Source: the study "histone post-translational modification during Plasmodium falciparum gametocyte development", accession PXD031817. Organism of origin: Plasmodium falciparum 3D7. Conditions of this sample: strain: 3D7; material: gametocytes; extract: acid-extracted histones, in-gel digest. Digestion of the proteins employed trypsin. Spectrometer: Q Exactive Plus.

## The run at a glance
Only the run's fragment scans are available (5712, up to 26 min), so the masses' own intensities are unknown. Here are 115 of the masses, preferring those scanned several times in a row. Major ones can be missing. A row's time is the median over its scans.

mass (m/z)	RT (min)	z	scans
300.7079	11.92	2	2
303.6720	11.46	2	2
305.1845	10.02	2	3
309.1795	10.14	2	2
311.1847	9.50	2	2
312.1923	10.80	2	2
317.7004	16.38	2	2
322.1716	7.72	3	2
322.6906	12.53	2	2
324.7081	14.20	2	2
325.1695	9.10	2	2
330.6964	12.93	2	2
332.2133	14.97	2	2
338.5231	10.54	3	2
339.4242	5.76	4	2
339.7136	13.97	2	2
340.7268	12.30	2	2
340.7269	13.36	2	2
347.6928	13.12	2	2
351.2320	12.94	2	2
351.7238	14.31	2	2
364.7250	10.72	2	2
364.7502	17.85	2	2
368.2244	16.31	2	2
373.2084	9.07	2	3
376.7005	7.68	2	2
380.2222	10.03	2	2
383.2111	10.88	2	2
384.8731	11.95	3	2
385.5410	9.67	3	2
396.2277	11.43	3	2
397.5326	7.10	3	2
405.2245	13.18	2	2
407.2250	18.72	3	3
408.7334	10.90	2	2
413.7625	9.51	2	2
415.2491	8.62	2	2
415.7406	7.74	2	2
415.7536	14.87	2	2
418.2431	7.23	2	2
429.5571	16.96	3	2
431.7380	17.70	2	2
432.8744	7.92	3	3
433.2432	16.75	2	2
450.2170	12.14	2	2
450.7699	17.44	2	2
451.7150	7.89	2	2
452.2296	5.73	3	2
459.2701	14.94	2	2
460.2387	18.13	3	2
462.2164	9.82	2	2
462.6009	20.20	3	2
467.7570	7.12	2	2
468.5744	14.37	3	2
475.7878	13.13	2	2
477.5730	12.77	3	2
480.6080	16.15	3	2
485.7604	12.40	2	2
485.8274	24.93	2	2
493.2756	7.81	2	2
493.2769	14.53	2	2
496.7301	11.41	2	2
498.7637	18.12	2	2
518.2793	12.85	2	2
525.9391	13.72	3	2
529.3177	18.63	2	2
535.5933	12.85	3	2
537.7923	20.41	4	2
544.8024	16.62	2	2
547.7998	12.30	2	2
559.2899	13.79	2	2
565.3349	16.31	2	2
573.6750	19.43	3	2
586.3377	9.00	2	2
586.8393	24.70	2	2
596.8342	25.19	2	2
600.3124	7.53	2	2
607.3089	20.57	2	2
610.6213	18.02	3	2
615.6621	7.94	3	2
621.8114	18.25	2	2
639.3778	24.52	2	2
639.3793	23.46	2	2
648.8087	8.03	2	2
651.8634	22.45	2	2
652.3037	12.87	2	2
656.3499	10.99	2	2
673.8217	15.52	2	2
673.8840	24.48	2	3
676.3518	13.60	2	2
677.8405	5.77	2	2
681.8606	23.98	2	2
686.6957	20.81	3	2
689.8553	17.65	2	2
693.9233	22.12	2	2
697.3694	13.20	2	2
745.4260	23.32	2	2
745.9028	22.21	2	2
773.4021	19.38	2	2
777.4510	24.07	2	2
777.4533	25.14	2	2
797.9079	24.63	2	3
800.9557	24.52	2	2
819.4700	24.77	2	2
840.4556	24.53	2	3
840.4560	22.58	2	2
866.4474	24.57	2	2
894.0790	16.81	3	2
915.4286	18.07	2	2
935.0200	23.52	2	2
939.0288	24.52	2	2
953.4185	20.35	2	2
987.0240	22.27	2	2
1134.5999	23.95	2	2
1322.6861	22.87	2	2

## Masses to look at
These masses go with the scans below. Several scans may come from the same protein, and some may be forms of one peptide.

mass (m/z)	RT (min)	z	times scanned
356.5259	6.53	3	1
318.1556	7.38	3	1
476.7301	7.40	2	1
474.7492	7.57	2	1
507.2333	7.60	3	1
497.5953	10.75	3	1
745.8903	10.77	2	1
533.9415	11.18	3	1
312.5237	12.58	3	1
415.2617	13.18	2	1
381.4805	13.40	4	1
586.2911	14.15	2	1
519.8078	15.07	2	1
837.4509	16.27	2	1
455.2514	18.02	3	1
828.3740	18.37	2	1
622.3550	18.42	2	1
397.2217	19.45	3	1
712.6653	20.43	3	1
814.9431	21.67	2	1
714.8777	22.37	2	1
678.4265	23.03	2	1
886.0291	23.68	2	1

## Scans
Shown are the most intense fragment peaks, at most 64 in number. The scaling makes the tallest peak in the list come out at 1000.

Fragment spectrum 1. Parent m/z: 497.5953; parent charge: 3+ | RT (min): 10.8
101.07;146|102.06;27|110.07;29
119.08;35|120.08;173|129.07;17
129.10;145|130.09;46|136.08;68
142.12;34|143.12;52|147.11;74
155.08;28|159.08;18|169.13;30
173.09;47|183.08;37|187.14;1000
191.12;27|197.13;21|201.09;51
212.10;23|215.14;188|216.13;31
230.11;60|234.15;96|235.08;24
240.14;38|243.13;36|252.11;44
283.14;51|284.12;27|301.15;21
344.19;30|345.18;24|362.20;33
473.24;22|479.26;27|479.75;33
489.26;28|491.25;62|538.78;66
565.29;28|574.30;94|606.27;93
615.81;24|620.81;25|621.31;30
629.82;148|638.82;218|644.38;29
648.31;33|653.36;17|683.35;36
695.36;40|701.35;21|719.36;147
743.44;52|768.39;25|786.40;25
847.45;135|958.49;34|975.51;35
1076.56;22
Proposed peptides:
  TLEATQKLDEQSK | 99%
Source protein: Gamete egress and sporozoite traversal protein, putative (PF3D7_1449000, Q8IKY4)
Ions assigned:
  101.07 immonium Q
  102.06 immonium E
  129.10 y1-H2O
  130.09 y1-NH3
  147.11 y1
  173.09 y3-NH3^2
  183.08 int. EA-H2O
  187.14 a2
  197.13 b2-H2O
  201.09 int. EA
  212.10 int. TQ-H2O
  215.14 b2
  216.13 y2-H2O
  230.11 int. TQ
  234.15 y2
  243.13 int. LE
  283.14 int. ATQ-H2O
  301.15 int. ATQ
  345.18 y3-NH3
  362.20 y3
  473.24 y4-H2O
  479.26 y8-H2O^2
  479.75 y8-NH3^2
  491.25 y4
  538.78 y9^2
  565.29 b10^2
  574.30 y10^2
  606.27 y5
  620.81 b11-NH3^2
  621.31 b11-NH3^2 iso1
  629.82 y11-H2O^2
  638.82 y11^2
  695.36 y12^2
  701.35 y6-H2O
  719.36 y6
  847.45 y7
  958.49 y8-NH3
  975.51 y8
  1076.56 y9

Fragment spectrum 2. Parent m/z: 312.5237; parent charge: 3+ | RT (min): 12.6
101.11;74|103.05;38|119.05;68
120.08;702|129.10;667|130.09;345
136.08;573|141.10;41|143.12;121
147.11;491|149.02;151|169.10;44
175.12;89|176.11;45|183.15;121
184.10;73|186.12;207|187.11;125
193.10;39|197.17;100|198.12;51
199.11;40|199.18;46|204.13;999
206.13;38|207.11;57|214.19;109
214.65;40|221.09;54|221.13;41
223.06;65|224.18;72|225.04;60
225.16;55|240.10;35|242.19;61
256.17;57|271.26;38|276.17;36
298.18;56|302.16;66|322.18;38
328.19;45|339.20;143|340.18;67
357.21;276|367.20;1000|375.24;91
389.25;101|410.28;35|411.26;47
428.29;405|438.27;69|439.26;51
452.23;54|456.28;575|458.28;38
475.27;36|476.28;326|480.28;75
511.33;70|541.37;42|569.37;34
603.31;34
Proposed peptides:
  KLDVIYGK | 99%
Source protein: Large ribosomal subunit protein uL4 (PF3D7_0507100, Q8I431)
Ions assigned:
  101.11 a1
  129.10 y1-H2O
  130.09 y1-NH3
  136.08 immonium Y
  147.11 y1
  184.10 y3^2
  186.12 y2-H2O
  187.11 y2-NH3
  193.10 int. YG-CO
  204.13 y2
  214.19 a2
  221.09 int. YG
  224.18 b2-H2O
  225.16 b2-NH3
  242.19 b2
  328.19 int. LDV
  339.20 b3-H2O
  340.18 b3-NH3
  357.21 b3
  367.20 y3
  428.29 a4
  438.27 b4-H2O
  439.26 b4-NH3
  456.28 b4
  480.28 y4
  541.37 a5
  569.37 b5

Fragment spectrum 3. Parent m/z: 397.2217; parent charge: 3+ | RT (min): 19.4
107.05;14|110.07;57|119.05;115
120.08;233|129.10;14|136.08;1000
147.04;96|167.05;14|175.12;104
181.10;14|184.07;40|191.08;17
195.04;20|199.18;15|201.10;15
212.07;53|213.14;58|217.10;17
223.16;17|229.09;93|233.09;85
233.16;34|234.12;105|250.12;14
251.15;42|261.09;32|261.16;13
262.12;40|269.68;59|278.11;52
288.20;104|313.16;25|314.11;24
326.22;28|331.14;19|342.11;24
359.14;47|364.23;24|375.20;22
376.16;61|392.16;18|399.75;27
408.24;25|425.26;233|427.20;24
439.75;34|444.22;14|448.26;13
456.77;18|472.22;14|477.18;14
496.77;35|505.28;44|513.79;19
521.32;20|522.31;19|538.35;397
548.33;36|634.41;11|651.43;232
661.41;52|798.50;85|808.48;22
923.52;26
Proposed peptides:
  YNNFILHLR | 99%
Source protein: ATP synthase-associated protein, putative (PF3D7_0611300, C6KSV8)
Ions assigned:
  110.07 immonium H
  120.08 immonium F
  136.08 immonium Y
  175.12 y1
  201.10 int. NN-CO
  213.14 y3^2
  223.16 int. LH-CO
  229.09 int. NN
  234.12 int. NF-CO
  250.12 a2
  251.15 int. LH
  261.09 b2-NH3
  261.16 y4-NH3^2
  262.12 int. NF
  269.68 y4^2
  278.11 b2
  288.20 y2
  326.22 y5^2
  364.23 int. ILH
  375.20 int. NFI
  376.16 int. NNF
  392.16 b3
  399.75 y6^2
  408.24 y3-NH3
  425.26 y3
  448.26 y7-NH3^2
  456.77 y7^2
  505.28 y8-NH3^2
  513.79 y8^2
  521.32 y4-NH3
  538.35 y4
  634.41 y5-NH3
  651.43 y5
  798.50 y6

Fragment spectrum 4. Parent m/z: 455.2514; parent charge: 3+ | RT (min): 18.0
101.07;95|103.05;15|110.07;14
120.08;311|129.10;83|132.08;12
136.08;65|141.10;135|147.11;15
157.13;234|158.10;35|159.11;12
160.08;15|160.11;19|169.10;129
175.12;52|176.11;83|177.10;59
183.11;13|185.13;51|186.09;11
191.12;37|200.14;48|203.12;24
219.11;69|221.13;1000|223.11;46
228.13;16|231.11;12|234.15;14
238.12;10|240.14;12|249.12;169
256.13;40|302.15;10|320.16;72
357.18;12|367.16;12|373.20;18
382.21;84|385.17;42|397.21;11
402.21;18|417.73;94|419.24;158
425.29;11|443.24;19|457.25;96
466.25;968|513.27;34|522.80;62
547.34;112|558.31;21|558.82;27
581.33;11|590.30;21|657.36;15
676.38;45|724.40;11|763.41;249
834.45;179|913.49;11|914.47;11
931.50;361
Proposed peptides:
  TFAIPASEKPFR | 99%
Source protein: ATP synthase-associated protein, putative (PF3D7_0611300, C6KSV8)
Ions assigned:
  120.08 immonium F
  141.10 int. PA-CO
  157.13 int. AI-CO
  169.10 int. PA
  175.12 y1
  185.13 int. AI
  191.12 int. FA-CO
  219.11 int. FA
  221.13 a2
  231.11 b2-H2O
  238.12 int. PAS-H2O
  249.12 b2
  256.13 int. PAS
  302.15 b3-H2O
  320.16 b3
  373.20 y6-H2O^2
  382.21 y6^2
  385.17 int. PASE
  402.21 y3-NH3
  417.73 y7^2
  419.24 y3
  457.25 y8-H2O^2
  466.25 y8^2
  513.27 b10-NH3^2
  522.80 y9^2
  547.34 y4
  558.31 y10^2
  558.82 y10^2 iso1
  676.38 y5
  763.41 y6
  834.45 y7
  913.49 y8-H2O
  914.47 y8-NH3
  931.50 y8

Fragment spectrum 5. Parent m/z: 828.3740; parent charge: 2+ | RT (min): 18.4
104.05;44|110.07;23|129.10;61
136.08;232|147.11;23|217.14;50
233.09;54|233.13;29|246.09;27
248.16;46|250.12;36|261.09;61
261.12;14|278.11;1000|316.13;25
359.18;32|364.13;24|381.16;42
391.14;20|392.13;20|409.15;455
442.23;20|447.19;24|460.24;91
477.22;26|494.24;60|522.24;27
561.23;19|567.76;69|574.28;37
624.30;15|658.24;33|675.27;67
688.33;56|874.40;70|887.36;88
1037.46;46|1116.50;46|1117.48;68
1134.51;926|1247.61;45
Proposed peptides:
  YNMIPYGENNPDTK | 99%
Source protein: ATP synthase-associated protein, putative (PF3D7_0611300, C6KSV8)
Ions assigned:
  104.05 immonium M
  129.10 y1-H2O
  136.08 immonium Y
  147.11 y1
  233.13 int. PY-CO
  246.09 int. NM
  248.16 y2
  250.12 a2
  261.09 b2-NH3
  261.12 int. PY
  278.11 b2
  359.18 int. NMI
  381.16 a3
  391.14 b3-H2O
  392.13 b3-NH3
  409.15 b3
  442.23 y4-H2O
  447.19 int. PYGE
  460.24 y4
  494.24 a4
  522.24 b4
  561.23 int. PYGEN
  567.76 y10^2
  574.28 y5
  624.30 y11^2
  675.27 int. PYGENN
  688.33 y6
  874.40 y8
  1037.46 y9
  1116.50 y10-H2O
  1117.48 y10-NH3
  1134.51 y10

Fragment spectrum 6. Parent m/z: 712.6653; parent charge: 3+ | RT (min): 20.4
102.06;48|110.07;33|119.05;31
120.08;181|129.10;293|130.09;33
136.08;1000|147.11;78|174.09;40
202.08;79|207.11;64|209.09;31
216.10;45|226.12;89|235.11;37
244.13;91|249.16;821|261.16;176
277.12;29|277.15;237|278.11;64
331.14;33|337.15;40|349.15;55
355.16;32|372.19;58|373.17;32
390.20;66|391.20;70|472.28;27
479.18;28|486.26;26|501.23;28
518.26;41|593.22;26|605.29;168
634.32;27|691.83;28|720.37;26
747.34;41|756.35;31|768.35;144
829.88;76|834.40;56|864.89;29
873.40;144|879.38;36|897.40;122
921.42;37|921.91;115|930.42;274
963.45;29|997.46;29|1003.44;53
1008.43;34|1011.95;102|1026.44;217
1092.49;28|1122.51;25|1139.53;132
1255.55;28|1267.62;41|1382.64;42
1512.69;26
Proposed peptides:
  LYNSFEDKIEEYSQENK | 99%
Source protein: Gamete egress and sporozoite traversal protein, putative (PF3D7_1449000, Q8IKY4)
Ions assigned:
  102.06 immonium E
  120.08 immonium F
  129.10 y1-H2O
  130.09 y1-NH3
  136.08 immonium Y
  147.11 y1
  174.09 int. NS-CO
  202.08 int. NS
  207.11 int. SF-CO
  216.10 int. SQ
  235.11 int. SF
  244.13 y2-NH3
  249.16 a2
  261.16 y2
  277.12 int. FE
  277.15 b2
  278.11 int. YN
  331.14 int. NSF-H2O
  349.15 int. NSF
  372.19 y3-H2O
  373.17 y3-NH3
  390.20 y3
  391.20 b3
  479.18 int. SFED
  486.26 int. EDKI
  501.23 y4-NH3
  518.26 y4
  605.29 y5
  634.32 y10^2
  691.83 y11^2
  747.34 y12-H2O^2
  756.35 y12^2
  768.35 y6
  829.88 y13^2
  864.89 b14-H2O^2
  873.40 y14^2
  879.38 y7-H2O
  897.40 y7
  921.42 y15-H2O^2
  921.91 y15-NH3^2
  930.42 y15^2
  997.46 b8
  1003.44 y16-NH3^2
  1008.43 y8-H2O
  1011.95 y16^2
  1026.44 y8
  1122.51 y9-NH3
  1139.53 y9
  1267.62 y10
  1382.64 y11

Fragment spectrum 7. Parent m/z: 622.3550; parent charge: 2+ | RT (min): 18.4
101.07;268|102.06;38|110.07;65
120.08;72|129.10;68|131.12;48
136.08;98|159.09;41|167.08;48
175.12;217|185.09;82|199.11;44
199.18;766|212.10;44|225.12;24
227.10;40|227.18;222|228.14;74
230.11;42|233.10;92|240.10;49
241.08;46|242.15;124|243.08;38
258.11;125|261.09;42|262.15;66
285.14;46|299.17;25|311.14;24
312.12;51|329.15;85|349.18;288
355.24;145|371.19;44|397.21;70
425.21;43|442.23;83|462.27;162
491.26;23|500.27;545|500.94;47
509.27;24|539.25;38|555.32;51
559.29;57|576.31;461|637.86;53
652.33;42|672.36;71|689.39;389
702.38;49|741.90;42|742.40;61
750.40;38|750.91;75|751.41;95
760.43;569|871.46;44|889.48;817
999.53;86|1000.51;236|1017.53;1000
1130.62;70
Proposed peptides:
  IIQEALNISSR | 99%
Source protein: Uncharacterized protein (PF3D7_0417000, Q8I1R8)
Ions assigned:
  101.07 immonium Q
  102.06 immonium E
  175.12 y1
  199.18 a2
  227.18 b2
  228.14 int. LN
  230.11 int. QE-CO
  240.10 int. QE-H2O
  242.15 int. IQ
  258.11 int. QE
  262.15 y2
  299.17 int. ALN
  311.14 int. QEA-H2O
  329.15 int. QEA
  349.18 y3
  355.24 b3
  371.19 int. IQE
  442.23 int. IQEA
  462.27 y4
  500.27 y9-H2O^2
  509.27 y9^2
  555.32 b5
  559.29 y5-NH3
  576.31 y5
  689.39 y6
  760.43 y7
  871.46 y8-H2O
  889.48 y8
  999.53 y9-H2O
  1000.51 y9-NH3
  1017.53 y9
  1130.62 y10

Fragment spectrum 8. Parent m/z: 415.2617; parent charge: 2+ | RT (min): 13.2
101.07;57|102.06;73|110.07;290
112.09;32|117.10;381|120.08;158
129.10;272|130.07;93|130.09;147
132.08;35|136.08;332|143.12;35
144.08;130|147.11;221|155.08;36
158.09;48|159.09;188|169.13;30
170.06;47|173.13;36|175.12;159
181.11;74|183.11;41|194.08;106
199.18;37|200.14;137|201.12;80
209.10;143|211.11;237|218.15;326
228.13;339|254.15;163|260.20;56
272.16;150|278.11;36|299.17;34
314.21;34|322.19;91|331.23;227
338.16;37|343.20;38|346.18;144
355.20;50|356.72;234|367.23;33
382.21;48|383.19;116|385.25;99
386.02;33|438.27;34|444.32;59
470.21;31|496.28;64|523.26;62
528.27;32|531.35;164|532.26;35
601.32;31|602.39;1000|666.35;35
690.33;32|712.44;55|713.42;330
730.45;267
Proposed peptides:
  VQASLLAK | 99%
Source protein: Large ribosomal subunit protein uL4 (PF3D7_0507100, Q8I431)
Ions assigned:
  101.07 immonium Q
  129.10 y1-H2O
  130.09 y1-NH3
  147.11 y1
  200.14 a2
  201.12 y2-NH3
  211.11 b2-NH3
  218.15 y2
  228.13 b2
  254.15 int. ASL-H2O
  272.16 int. ASL
  299.17 b3
  314.21 y3-NH3
  331.23 y3
  356.72 y7-H2O^2
  385.25 int. ASLL
  444.32 y4
  531.35 y5
  602.39 y6
  712.44 y7-H2O
  713.42 y7-NH3
  730.45 y7

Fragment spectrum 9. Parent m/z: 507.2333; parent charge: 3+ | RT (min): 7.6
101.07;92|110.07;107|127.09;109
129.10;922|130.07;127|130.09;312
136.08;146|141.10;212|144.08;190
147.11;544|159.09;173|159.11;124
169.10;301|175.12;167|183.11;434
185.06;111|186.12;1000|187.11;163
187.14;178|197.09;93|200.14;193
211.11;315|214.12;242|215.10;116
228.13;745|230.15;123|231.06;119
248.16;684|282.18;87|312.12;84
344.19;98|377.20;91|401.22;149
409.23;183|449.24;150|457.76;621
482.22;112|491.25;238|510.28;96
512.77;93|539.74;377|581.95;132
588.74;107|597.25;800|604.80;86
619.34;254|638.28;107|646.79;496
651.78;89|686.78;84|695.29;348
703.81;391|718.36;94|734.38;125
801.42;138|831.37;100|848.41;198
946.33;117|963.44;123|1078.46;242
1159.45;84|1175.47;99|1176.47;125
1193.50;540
Proposed peptides:
  INVDDDNDKNETK | 99%
Source protein: Ras-related protein Rab-11A (PF3D7_1320600, Q76NM4)
Ions assigned:
  129.10 y1-H2O
  130.09 y1-NH3
  147.11 y1
  186.12 int. NV-CO
  187.11 int. VD-CO
  200.14 a2
  211.11 b2-NH3
  214.12 int. NV
  215.10 int. VD
  228.13 b2
  230.15 y2-H2O
  231.06 int. DD
  248.16 y2
  377.20 y3
  482.22 y8^2
  491.25 y4
  539.74 y9^2
  588.74 y10-NH3^2
  597.25 y10^2
  619.34 y5
  646.79 y11^2
  695.29 y12-NH3^2
  703.81 y12^2
  734.38 y6
  848.41 y7
  963.44 y8
  1078.46 y9
  1175.47 y10-H2O
  1176.47 y10-NH3
  1193.50 y10

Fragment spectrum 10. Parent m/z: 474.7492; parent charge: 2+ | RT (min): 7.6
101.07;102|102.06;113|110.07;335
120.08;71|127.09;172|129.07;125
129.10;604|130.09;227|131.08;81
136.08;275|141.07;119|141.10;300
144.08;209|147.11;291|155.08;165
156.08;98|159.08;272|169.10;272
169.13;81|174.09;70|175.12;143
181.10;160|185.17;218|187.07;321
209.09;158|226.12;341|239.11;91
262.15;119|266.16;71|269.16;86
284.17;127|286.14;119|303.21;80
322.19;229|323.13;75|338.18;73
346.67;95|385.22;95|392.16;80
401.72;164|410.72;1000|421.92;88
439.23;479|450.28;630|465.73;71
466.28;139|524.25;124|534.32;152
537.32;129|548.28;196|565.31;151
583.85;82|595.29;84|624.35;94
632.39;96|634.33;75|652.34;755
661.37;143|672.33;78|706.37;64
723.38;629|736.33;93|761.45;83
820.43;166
Proposed peptides:
  AGPASDFRK | 99%
Source protein: Small nuclear ribonucleoprotein G (PF3D7_0822300, Q8IB57)
Ions assigned:
  101.07 a2
  120.08 immonium F
  127.09 int. GP-CO
  129.07 b2
  129.10 y1-H2O
  130.09 y1-NH3
  131.08 int. AS-CO
  141.07 int. AS-H2O
  141.10 int. PA-CO
  147.11 y1
  155.08 int. GP
  159.08 int. AS
  169.10 int. PA
  226.12 b3
  303.21 y2
  401.72 y7-H2O^2
  410.72 y7^2
  439.23 y8^2
  450.28 y3
  548.28 y4-NH3
  565.31 y4
  634.33 y5-H2O
  652.34 y5
  723.38 y6
  820.43 y7

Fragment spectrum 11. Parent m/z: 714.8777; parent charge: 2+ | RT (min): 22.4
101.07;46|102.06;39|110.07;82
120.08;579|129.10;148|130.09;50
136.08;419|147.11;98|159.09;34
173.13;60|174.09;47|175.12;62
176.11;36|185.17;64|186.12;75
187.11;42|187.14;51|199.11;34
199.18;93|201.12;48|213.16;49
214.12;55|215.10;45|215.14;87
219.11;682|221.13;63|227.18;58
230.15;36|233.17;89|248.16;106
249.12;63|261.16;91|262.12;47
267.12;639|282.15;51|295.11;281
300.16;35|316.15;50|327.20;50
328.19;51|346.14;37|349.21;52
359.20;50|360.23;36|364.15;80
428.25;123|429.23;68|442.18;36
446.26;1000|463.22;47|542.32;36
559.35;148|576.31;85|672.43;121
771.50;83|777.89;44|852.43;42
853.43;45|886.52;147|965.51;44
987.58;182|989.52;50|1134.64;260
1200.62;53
Proposed peptides:
  YMFTDVLIPTTK | 99%
Source protein: ATP synthase-associated protein, putative (PF3D7_0611300, C6KSV8)
Ions assigned:
  120.08 immonium F
  129.10 y1-H2O
  130.09 y1-NH3
  136.08 immonium Y
  147.11 y1
  185.17 int. VL-CO
  187.11 int. DV-CO
  199.11 int. PT
  199.18 int. LI-CO
  213.16 int. VL
  215.10 int. DV
  221.13 int. FT-CO
  227.18 int. LI
  230.15 y2-H2O
  248.16 y2
  249.12 int. FT
  267.12 a2
  282.15 int. PTT-H2O
  295.11 b2
  300.16 int. PTT
  316.15 int. TDV
  328.19 int. DVL
  346.14 int. FTD-H2O
  349.21 y3
  364.15 int. FTD
  428.25 y4-H2O
  429.23 y4-NH3
  442.18 b3
  446.26 y4
  463.22 int. FTDV
  542.32 y5-NH3
  559.35 y5
  672.43 y6
  771.50 y7
  886.52 y8
  987.58 y9
  1134.64 y10

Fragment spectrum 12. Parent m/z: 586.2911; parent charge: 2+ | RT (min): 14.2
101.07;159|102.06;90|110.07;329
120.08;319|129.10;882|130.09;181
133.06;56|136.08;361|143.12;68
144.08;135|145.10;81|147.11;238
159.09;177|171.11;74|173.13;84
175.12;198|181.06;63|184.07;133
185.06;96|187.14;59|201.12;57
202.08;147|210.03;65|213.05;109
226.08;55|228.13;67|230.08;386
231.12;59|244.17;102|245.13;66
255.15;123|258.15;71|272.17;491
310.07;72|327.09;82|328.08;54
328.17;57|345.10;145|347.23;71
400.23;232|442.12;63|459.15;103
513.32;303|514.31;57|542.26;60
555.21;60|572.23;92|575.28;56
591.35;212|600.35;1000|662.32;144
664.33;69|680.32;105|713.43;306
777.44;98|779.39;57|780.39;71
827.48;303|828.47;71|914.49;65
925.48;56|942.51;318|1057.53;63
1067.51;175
Proposed peptides:
  NDDNLSIQPR | 99%
Source protein: Ras-related protein Rab-11A (PF3D7_1320600, Q76NM4)
Ions assigned:
  101.07 immonium Q
  173.13 int. LS-CO
  175.12 y1
  201.12 int. LS
  202.08 a2
  213.05 b2-NH3
  228.13 int. NL
  230.08 b2
  255.15 y2-NH3
  272.17 y2
  327.09 b3-H2O
  328.08 b3-NH3
  345.10 b3
  400.23 y3
  442.12 b4-NH3
  459.15 b4
  513.32 y4
  555.21 b5-NH3
  572.23 b5
  600.35 y5
  713.43 y6
  827.48 y7
  925.48 y8-NH3
  942.51 y8
  1057.53 y9

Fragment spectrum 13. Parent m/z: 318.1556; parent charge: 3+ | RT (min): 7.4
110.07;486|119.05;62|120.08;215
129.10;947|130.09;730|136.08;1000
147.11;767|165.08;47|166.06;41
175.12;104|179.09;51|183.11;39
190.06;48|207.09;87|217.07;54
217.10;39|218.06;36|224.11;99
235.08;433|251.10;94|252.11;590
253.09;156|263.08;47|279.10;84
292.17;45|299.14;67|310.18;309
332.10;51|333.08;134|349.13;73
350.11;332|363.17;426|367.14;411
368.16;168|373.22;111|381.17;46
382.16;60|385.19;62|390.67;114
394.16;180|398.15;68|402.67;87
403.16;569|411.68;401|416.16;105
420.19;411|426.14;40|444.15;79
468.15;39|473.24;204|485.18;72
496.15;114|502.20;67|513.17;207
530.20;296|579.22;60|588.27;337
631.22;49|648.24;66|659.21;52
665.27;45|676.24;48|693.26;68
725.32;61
Proposed peptides:
  INHDYYK | 99%
Source protein: Large ribosomal subunit protein uL4 (PF3D7_0507100, Q8I431)
Ions assigned:
  110.07 immonium H
  129.10 y1-H2O
  130.09 y1-NH3
  136.08 immonium Y
  147.11 y1
  224.11 int. NH-CO
  251.10 int. DY-CO
  252.11 int. NH
  253.09 int. HD
  279.10 int. DY
  292.17 y2-H2O
  310.18 y2
  363.17 y5^2
  367.14 int. NHD
  411.68 y6-NH3^2
  416.16 int. HDY
  420.19 y6^2
  473.24 y3
  530.20 int. NHDY
  579.22 int. HDYY
  588.27 y4
  725.32 y5

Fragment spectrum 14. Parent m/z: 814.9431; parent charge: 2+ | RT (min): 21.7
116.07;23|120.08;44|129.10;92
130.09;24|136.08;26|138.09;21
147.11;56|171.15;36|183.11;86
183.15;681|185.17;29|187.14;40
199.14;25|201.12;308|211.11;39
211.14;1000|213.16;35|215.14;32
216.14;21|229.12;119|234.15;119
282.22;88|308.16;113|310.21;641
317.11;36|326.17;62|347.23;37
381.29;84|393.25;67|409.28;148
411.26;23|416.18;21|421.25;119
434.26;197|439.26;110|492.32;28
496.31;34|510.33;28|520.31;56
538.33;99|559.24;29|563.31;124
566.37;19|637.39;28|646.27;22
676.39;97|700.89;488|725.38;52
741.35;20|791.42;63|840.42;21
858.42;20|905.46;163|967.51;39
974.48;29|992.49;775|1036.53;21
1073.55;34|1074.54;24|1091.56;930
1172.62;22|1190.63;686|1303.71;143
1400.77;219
Proposed peptides:
  EVPLVVSNDIESLSK | 99%
Source protein: Large ribosomal subunit protein uL4 (PF3D7_0507100, Q8I431)
Ions assigned:
  129.10 y1-H2O
  130.09 y1-NH3
  147.11 y1
  171.15 int. VV-CO
  183.15 int. PL-CO
  185.17 int. LV-CO
  199.14 int. VV
  201.12 a2
  211.11 b2-H2O
  211.14 int. PL
  213.16 int. LV
  216.14 y2-H2O
  229.12 b2
  234.15 y2
  308.16 b3-H2O
  310.21 int. VPL
  317.11 int. SND
  326.17 b3
  347.23 y3
  409.28 int. VPLV
  411.26 a4
  416.18 int. VSND
  421.25 b4-H2O
  434.26 y4
  439.26 b4
  496.31 int. PLVVS
  510.33 a5
  520.31 b5-H2O
  538.33 b5
  563.31 y5
  637.39 b6
  676.39 y6
  700.89 y13^2
  791.42 y7
  905.46 y8
  974.48 y9-H2O
  992.49 y9
  1073.55 y10-H2O
  1074.54 y10-NH3
  1091.56 y10
  1172.62 y11-H2O
  1190.63 y11
  1303.71 y12
  1400.77 y13

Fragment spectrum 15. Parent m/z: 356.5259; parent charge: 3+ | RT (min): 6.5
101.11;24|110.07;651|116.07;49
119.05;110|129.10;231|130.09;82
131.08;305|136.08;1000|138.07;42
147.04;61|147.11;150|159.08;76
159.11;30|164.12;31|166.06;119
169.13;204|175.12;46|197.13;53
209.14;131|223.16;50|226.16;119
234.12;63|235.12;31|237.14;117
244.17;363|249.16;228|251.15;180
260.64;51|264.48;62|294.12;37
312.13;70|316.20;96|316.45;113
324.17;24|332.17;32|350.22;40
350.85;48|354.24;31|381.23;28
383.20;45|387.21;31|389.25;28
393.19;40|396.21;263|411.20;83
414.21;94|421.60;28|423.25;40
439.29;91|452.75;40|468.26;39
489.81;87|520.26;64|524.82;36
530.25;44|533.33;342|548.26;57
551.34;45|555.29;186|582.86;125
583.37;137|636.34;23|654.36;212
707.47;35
Proposed peptides:
  YIHVSSHPK | 99%
Source protein: Voltage-dependent anion-selective channel protein, putative (PF3D7_1432100, Q8ILE3)
Ions assigned:
  101.11 immonium K
  110.07 immonium H
  129.10 y1-H2O
  130.09 y1-NH3
  136.08 immonium Y
  147.11 y1
  209.14 int. HV-CO
  223.16 int. IH-CO
  226.16 y2-H2O
  235.12 int. HP
  237.14 int. HV
  244.17 y2
  249.16 a2
  251.15 int. IH
  264.48 y7^3
  294.12 int. SSH-H2O
  312.13 int. SSH
  324.17 int. HVS
  350.22 int. IHV
  350.85 p-NH3^3
  387.21 y7-H2O^2
  396.21 y7^2
  411.20 int. HVSS
  414.21 b3
  452.75 y8^2
  468.26 y4
  555.29 y5
  636.34 y6-H2O
  654.36 y6

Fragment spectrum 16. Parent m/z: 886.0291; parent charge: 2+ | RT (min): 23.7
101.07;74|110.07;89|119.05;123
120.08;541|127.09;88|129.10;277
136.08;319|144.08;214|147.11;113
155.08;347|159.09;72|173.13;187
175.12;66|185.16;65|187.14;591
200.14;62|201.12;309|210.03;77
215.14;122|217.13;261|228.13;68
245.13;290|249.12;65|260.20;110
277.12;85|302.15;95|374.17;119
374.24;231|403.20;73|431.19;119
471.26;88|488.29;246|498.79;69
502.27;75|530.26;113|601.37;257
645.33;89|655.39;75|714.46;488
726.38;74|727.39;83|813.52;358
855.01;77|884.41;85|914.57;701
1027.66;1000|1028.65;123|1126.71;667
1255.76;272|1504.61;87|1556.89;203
Proposed peptides:
  TIGPFEVLTVLLNNLK | 90%
Source protein: Splicing factor 3B subunit 1, putative (PF3D7_0308900, O77327)
Ions assigned:
  120.08 immonium F
  127.09 int. GP-CO
  129.10 y1-H2O
  147.11 y1
  155.08 int. GP
  173.13 int. TV-CO
  187.14 a2
  200.14 int. LN-CO
  201.12 int. TV
  215.14 b2
  217.13 int. PF-CO
  228.13 int. LN
  245.13 int. PF
  249.12 int. FE-CO
  260.20 y2
  277.12 int. FE
  302.15 int. GPF
  374.17 int. PFE
  374.24 y3
  431.19 int. GPFE
  471.26 y4-NH3
  488.29 y4
  601.37 y5
  645.33 b6
  714.46 y6
  726.38 b7-H2O
  813.52 y7
  914.57 y8
  1027.66 y9
  1126.71 y10
  1255.76 y11
  1556.89 y14

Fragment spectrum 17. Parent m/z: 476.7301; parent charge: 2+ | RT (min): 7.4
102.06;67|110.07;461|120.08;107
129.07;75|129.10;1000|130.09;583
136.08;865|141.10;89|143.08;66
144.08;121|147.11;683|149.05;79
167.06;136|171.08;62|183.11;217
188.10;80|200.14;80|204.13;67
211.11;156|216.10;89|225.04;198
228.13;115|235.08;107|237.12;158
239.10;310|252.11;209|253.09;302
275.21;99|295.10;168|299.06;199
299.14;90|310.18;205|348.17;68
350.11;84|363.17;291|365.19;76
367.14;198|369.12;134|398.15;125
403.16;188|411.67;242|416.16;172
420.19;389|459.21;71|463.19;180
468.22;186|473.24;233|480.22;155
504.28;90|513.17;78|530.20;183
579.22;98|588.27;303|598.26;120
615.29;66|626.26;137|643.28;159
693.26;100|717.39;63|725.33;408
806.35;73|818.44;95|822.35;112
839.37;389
Same neutral mass as scan 13, at another charge and at about the same time. The peaks in common include that scan's y1, y2, y3, y4, y5, y5^2 and y6^2.
Proposed peptides:
  INHDYYK | 99%
Source protein: Large ribosomal subunit protein uL4 (PF3D7_0507100, Q8I431)
Ions assigned:
  110.07 immonium H
  129.10 y1-H2O
  130.09 y1-NH3
  136.08 immonium Y
  147.11 y1
  200.14 a2
  211.11 b2-NH3
  228.13 b2
  252.11 int. NH
  253.09 int. HD
  310.18 y2
  348.17 b3-NH3
  363.17 y5^2
  365.19 b3
  367.14 int. NHD
  411.67 y6-NH3^2
  416.16 int. HDY
  420.19 y6^2
  463.19 b4-NH3
  468.22 p-NH3^2
  473.24 y3
  480.22 b4
  530.20 int. NHDY
  579.22 int. HDYY
  588.27 y4
  615.29 a5
  626.26 b5-NH3
  643.28 b5
  725.33 y5
  806.35 b6
  822.35 y6-NH3
  839.37 y6

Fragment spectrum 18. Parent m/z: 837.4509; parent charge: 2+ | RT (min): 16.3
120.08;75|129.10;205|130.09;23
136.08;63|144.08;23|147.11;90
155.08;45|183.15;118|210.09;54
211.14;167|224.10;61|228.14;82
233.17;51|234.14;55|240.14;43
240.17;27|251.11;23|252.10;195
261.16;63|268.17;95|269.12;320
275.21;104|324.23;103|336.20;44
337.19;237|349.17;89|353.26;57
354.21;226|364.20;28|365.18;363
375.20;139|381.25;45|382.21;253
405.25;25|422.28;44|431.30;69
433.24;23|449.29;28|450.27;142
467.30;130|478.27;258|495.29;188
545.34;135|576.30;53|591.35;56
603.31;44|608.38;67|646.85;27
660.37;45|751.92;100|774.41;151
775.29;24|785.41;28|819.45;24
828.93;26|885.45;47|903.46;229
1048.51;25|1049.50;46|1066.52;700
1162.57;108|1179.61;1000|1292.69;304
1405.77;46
Proposed peptides:
  NGPLIIYENDNGVKK | 99%
Source protein: Large ribosomal subunit protein uL4 (PF3D7_0507100, Q8I431)
Ions assigned:
  129.10 y1-H2O
  130.09 y1-NH3
  136.08 immonium Y
  144.08 a2
  147.11 y1
  155.08 int. GP
  183.15 int. PL-CO
  211.14 int. PL
  251.11 b3-H2O
  252.10 b3-NH3
  268.17 int. GPL
  269.12 b3
  275.21 y2
  324.23 int. PLI
  354.21 a4
  364.20 b4-H2O
  365.18 b4-NH3
  381.25 int. GPLI
  382.21 b4
  431.30 y4
  467.30 a5
  478.27 b5-NH3
  495.29 b5
  545.34 y5
  591.35 b6-NH3
  608.38 b6
  646.85 y11^2
  660.37 y6
  751.92 y13^2
  774.41 y7
  828.93 p-NH3^2
  885.45 y8-H2O
  903.46 y8
  1048.51 y9-H2O
  1049.50 y9-NH3
  1066.52 y9
  1162.57 y10-NH3
  1179.61 y10
  1292.69 y11
  1405.77 y12

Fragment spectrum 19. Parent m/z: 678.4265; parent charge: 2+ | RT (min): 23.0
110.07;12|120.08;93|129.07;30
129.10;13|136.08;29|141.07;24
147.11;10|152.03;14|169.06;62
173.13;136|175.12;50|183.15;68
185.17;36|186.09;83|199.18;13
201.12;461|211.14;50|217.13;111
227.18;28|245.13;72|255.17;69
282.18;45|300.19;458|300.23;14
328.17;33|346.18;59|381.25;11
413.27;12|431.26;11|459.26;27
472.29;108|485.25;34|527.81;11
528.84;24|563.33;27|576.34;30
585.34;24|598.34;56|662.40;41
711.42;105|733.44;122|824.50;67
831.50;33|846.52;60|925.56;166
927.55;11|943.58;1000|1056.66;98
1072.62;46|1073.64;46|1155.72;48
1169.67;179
Proposed peptides:
  SLVIPIAVQFIR | 99%
Source protein: Gamete egress and sporozoite traversal protein, putative (PF3D7_1449000, Q8IKY4)
Ions assigned:
  120.08 immonium F
  173.13 a2
  175.12 y1
  183.15 int. IP-CO
  201.12 b2
  211.14 int. IP
  282.18 b3-H2O
  300.19 b3
  381.25 int. PIAV
  413.27 b4
  472.29 y8^2
  528.84 y9^2
  563.33 y4
  662.40 y5
  733.44 y6
  846.52 y7
  943.58 y8
  1056.66 y9
  1155.72 y10

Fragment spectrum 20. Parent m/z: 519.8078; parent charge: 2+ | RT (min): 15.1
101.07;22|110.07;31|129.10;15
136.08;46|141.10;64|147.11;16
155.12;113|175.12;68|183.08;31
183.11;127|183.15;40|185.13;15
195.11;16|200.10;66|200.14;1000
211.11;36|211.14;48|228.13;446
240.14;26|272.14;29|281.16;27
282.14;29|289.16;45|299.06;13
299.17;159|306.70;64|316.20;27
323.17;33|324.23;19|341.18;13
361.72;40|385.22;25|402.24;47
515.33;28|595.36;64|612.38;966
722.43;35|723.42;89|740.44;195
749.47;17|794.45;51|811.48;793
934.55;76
Proposed peptides:
  NIAQPIINR | 99%
Source protein: Gamete egress and sporozoite traversal protein, putative (PF3D7_1449000, Q8IKY4)
Ions assigned:
  101.07 immonium Q
  175.12 y1
  183.15 int. PI-CO
  185.13 int. IA
  200.10 int. AQ
  200.14 a2
  211.11 b2-NH3
  211.14 int. PI
  228.13 b2
  272.14 y2-NH3
  281.16 b3-H2O
  282.14 b3-NH3
  289.16 y2
  299.17 b3
  306.70 y5^2
  324.23 int. PII
  385.22 y3-NH3
  402.24 y3
  515.33 y4
  595.36 y5-NH3
  612.38 y5
  723.42 y6-NH3
  740.44 y6
  794.45 y7-NH3
  811.48 y7

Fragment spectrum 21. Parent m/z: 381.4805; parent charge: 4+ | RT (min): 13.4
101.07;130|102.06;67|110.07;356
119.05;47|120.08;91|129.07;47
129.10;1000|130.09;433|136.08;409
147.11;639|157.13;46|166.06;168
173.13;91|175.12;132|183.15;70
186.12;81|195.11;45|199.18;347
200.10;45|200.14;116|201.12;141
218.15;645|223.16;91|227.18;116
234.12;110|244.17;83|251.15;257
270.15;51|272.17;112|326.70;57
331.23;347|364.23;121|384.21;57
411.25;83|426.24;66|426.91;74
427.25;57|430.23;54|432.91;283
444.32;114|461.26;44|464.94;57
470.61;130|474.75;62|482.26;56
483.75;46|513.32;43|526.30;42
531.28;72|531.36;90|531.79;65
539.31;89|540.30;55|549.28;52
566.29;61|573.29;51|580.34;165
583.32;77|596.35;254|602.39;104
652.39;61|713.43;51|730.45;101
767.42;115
Relative to scan 8, this peptide measures about 693.38 Da heavier. Recurring here: that scan's y1, y2, y3, y4, y6 and y7.
Proposed peptides:
  IIHSDKVQASLLAK | 99%
Source protein: Large ribosomal subunit protein uL4 (PF3D7_0507100, Q8I431)
Ions assigned:
  101.07 immonium Q
  110.07 immonium H
  129.10 y1-H2O
  130.09 y1-NH3
  147.11 y1
  199.18 a2
  200.10 int. QA
  200.14 y2-H2O
  201.12 y2-NH3
  218.15 y2
  223.16 int. IH-CO
  227.18 b2
  251.15 int. IH
  331.23 y3
  364.23 b3
  430.23 int. SDKV
  432.91 y12^3
  444.32 y4
  470.61 y13^3
  540.30 b10^2
  566.29 b5
  580.34 y11^2
  602.39 y6
  713.43 y7-NH3
  730.45 y7

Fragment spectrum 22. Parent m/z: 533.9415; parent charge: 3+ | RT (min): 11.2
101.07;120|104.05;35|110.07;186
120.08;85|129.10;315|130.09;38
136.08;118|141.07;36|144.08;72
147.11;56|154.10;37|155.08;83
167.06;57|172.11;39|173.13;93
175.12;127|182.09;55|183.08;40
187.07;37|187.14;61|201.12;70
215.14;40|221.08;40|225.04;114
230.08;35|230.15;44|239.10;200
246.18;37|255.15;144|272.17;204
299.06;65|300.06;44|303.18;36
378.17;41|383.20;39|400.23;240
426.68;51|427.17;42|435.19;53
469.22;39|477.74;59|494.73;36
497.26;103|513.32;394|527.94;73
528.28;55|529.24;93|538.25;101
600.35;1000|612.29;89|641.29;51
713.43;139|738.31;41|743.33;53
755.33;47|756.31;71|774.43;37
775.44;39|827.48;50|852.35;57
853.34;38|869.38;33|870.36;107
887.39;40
Compared with scan 12, this peptide measures about 428.24 Da heavier. Shared peaks include scan 12's y1, y2, y3, y4, y5, y6 and y7. Moved by the same mass: scan 12's b4 to 887.39 (b8 here).
Proposed peptides:
  QATKNDDNLSIQPR | 99%
Source protein: Ras-related protein Rab-11A (PF3D7_1320600, Q76NM4)
Ions assigned:
  101.07 a1
  172.11 a2
  173.13 int. LS-CO
  175.12 y1
  182.09 b2-H2O
  183.08 b2-NH3
  201.12 int. LS
  230.08 int. ND
  230.15 int. TK
  255.15 y2-NH3
  272.17 y2
  378.17 b7-H2O^2
  383.20 y3-NH3
  400.23 y3
  435.19 b8-H2O^2
  513.32 y4
  527.94 p-H2O^3
  600.35 y5
  641.29 b6-NH3
  713.43 y6
  755.33 b7-H2O
  756.31 b7-NH3
  827.48 y7
  869.38 b8-H2O
  870.36 b8-NH3
  887.39 b8

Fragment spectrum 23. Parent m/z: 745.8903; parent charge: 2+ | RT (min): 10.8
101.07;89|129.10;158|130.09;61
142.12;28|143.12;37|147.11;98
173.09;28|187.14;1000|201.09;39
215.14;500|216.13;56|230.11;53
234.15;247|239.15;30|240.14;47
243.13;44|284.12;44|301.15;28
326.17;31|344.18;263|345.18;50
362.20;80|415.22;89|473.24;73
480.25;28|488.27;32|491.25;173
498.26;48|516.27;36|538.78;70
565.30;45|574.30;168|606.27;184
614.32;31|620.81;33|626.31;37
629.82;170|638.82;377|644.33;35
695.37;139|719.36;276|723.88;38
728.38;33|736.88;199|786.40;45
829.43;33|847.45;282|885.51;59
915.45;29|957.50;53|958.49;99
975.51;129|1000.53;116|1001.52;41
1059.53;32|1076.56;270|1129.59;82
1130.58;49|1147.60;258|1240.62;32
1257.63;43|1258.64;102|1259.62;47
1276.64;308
Same neutral mass as scan 1, in a different charge state and at about the same time. The peaks in common include that scan's y6, y7, y8, y9, y9^2, y10^2, y11^2 and y12^2.
Proposed peptides:
  TLEATQKLDEQSK | 99%
Source protein: Gamete egress and sporozoite traversal protein, putative (PF3D7_1449000, Q8IKY4)
Ions assigned:
  101.07 immonium Q
  129.10 y1-H2O
  130.09 y1-NH3
  147.11 y1
  173.09 int. AT
  187.14 a2
  201.09 int. EA
  215.14 b2
  216.13 y2-H2O
  230.11 int. TQ
  234.15 y2
  243.13 int. LE
  301.15 int. ATQ
  326.17 b3-H2O
  344.18 b3
  345.18 y3-NH3
  362.20 y3
  415.22 b4
  473.24 y4-H2O
  491.25 y4
  498.26 b5-H2O
  516.27 b5
  538.78 y9^2
  565.30 b10^2
  574.30 y10^2
  606.27 y5
  620.81 b11-NH3^2
  626.31 b6-H2O
  629.82 y11-H2O^2
  638.82 y11^2
  644.33 b6
  695.37 y12^2
  719.36 y6
  736.88 p-H2O^2
  847.45 y7
  885.51 b8
  957.50 y8-H2O
  958.49 y8-NH3
  975.51 y8
  1000.53 b9
  1059.53 y9-NH3
  1076.56 y9
  1130.58 y10-NH3
  1147.60 y10
  1240.62 b11-NH3
  1257.63 b11
  1258.64 y11-H2O
  1259.62 y11-NH3
  1276.64 y11

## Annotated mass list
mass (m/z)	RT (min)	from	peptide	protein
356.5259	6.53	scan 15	YIHVSSHPK	Voltage-dependent anion-selective channel protein, putative (Q8ILE3)
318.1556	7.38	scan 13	INHDYYK	Large ribosomal subunit protein uL4 (Q8I431)
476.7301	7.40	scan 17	INHDYYK	Large ribosomal subunit protein uL4 (Q8I431)
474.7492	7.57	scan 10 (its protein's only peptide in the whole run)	AGPASDFRK	Small nuclear ribonucleoprotein G (Q8IB57) (rests on one peptide)
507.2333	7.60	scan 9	INVDDDNDKNETK	Ras-related protein Rab-11A (Q76NM4)
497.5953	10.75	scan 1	TLEATQKLDEQSK	Gamete egress and sporozoite traversal protein, putative (Q8IKY4)
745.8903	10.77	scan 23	TLEATQKLDEQSK	Gamete egress and sporozoite traversal protein, putative (Q8IKY4)
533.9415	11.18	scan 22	QATKNDDNLSIQPR	Ras-related protein Rab-11A (Q76NM4)
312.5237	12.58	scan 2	KLDVIYGK	Large ribosomal subunit protein uL4 (Q8I431)
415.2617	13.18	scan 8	VQASLLAK	Large ribosomal subunit protein uL4 (Q8I431)
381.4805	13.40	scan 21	IIHSDKVQASLLAK	Large ribosomal subunit protein uL4 (Q8I431)
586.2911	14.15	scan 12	NDDNLSIQPR	Ras-related protein Rab-11A (Q76NM4)
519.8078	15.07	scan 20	NIAQPIINR	Gamete egress and sporozoite traversal protein, putative (Q8IKY4)
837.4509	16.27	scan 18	NGPLIIYENDNGVKK	Large ribosomal subunit protein uL4 (Q8I431)
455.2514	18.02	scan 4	TFAIPASEKPFR	ATP synthase-associated protein, putative (C6KSV8)
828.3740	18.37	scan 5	YNMIPYGENNPDTK	ATP synthase-associated protein, putative (C6KSV8)
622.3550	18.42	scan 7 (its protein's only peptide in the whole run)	IIQEALNISSR	Uncharacterized protein (Q8I1R8) (rests on one peptide)
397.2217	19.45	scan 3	YNNFILHLR	ATP synthase-associated protein, putative (C6KSV8)
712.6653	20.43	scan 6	LYNSFEDKIEEYSQENK	Gamete egress and sporozoite traversal protein, putative (Q8IKY4)
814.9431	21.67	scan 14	EVPLVVSNDIESLSK	Large ribosomal subunit protein uL4 (Q8I431)
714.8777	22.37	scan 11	YMFTDVLIPTTK	ATP synthase-associated protein, putative (C6KSV8)
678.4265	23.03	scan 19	SLVIPIAVQFIR	Gamete egress and sporozoite traversal protein, putative (Q8IKY4)
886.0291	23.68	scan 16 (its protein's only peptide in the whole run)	TIGPFEVLTVLLNNLK	Splicing factor 3B subunit 1, putative (O77327) (rests on one peptide)

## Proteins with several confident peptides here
- Scans 1, 6, 19, 20 and 23: 4 peptides of Gamete egress and sporozoite traversal protein, putative (PF3D7_1449000, Q8IKY4). These scans cover residues 157-168 and 178-216 of its 248 residues.
- Scans 2, 8, 13, 14, 17, 18 and 21: 6 peptides of Large ribosomal subunit protein uL4 (PF3D7_0507100, Q8I431). These scans cover residues 149-163, 205-219, 259-266, 292-305 and 371-377 of its 411 residues.
- Scans 3, 4, 5 and 11: 4 peptides of ATP synthase-associated protein, putative (PF3D7_0611300, C6KSV8). These scans cover residues 50-58, 210-235 and 269-280 of its 280 residues.
- Scans 9, 12 and 22: 3 peptides of Ras-related protein Rab-11A (PF3D7_1320600, Q76NM4). These scans cover residues 181-194 and 198-210 of its 216 residues.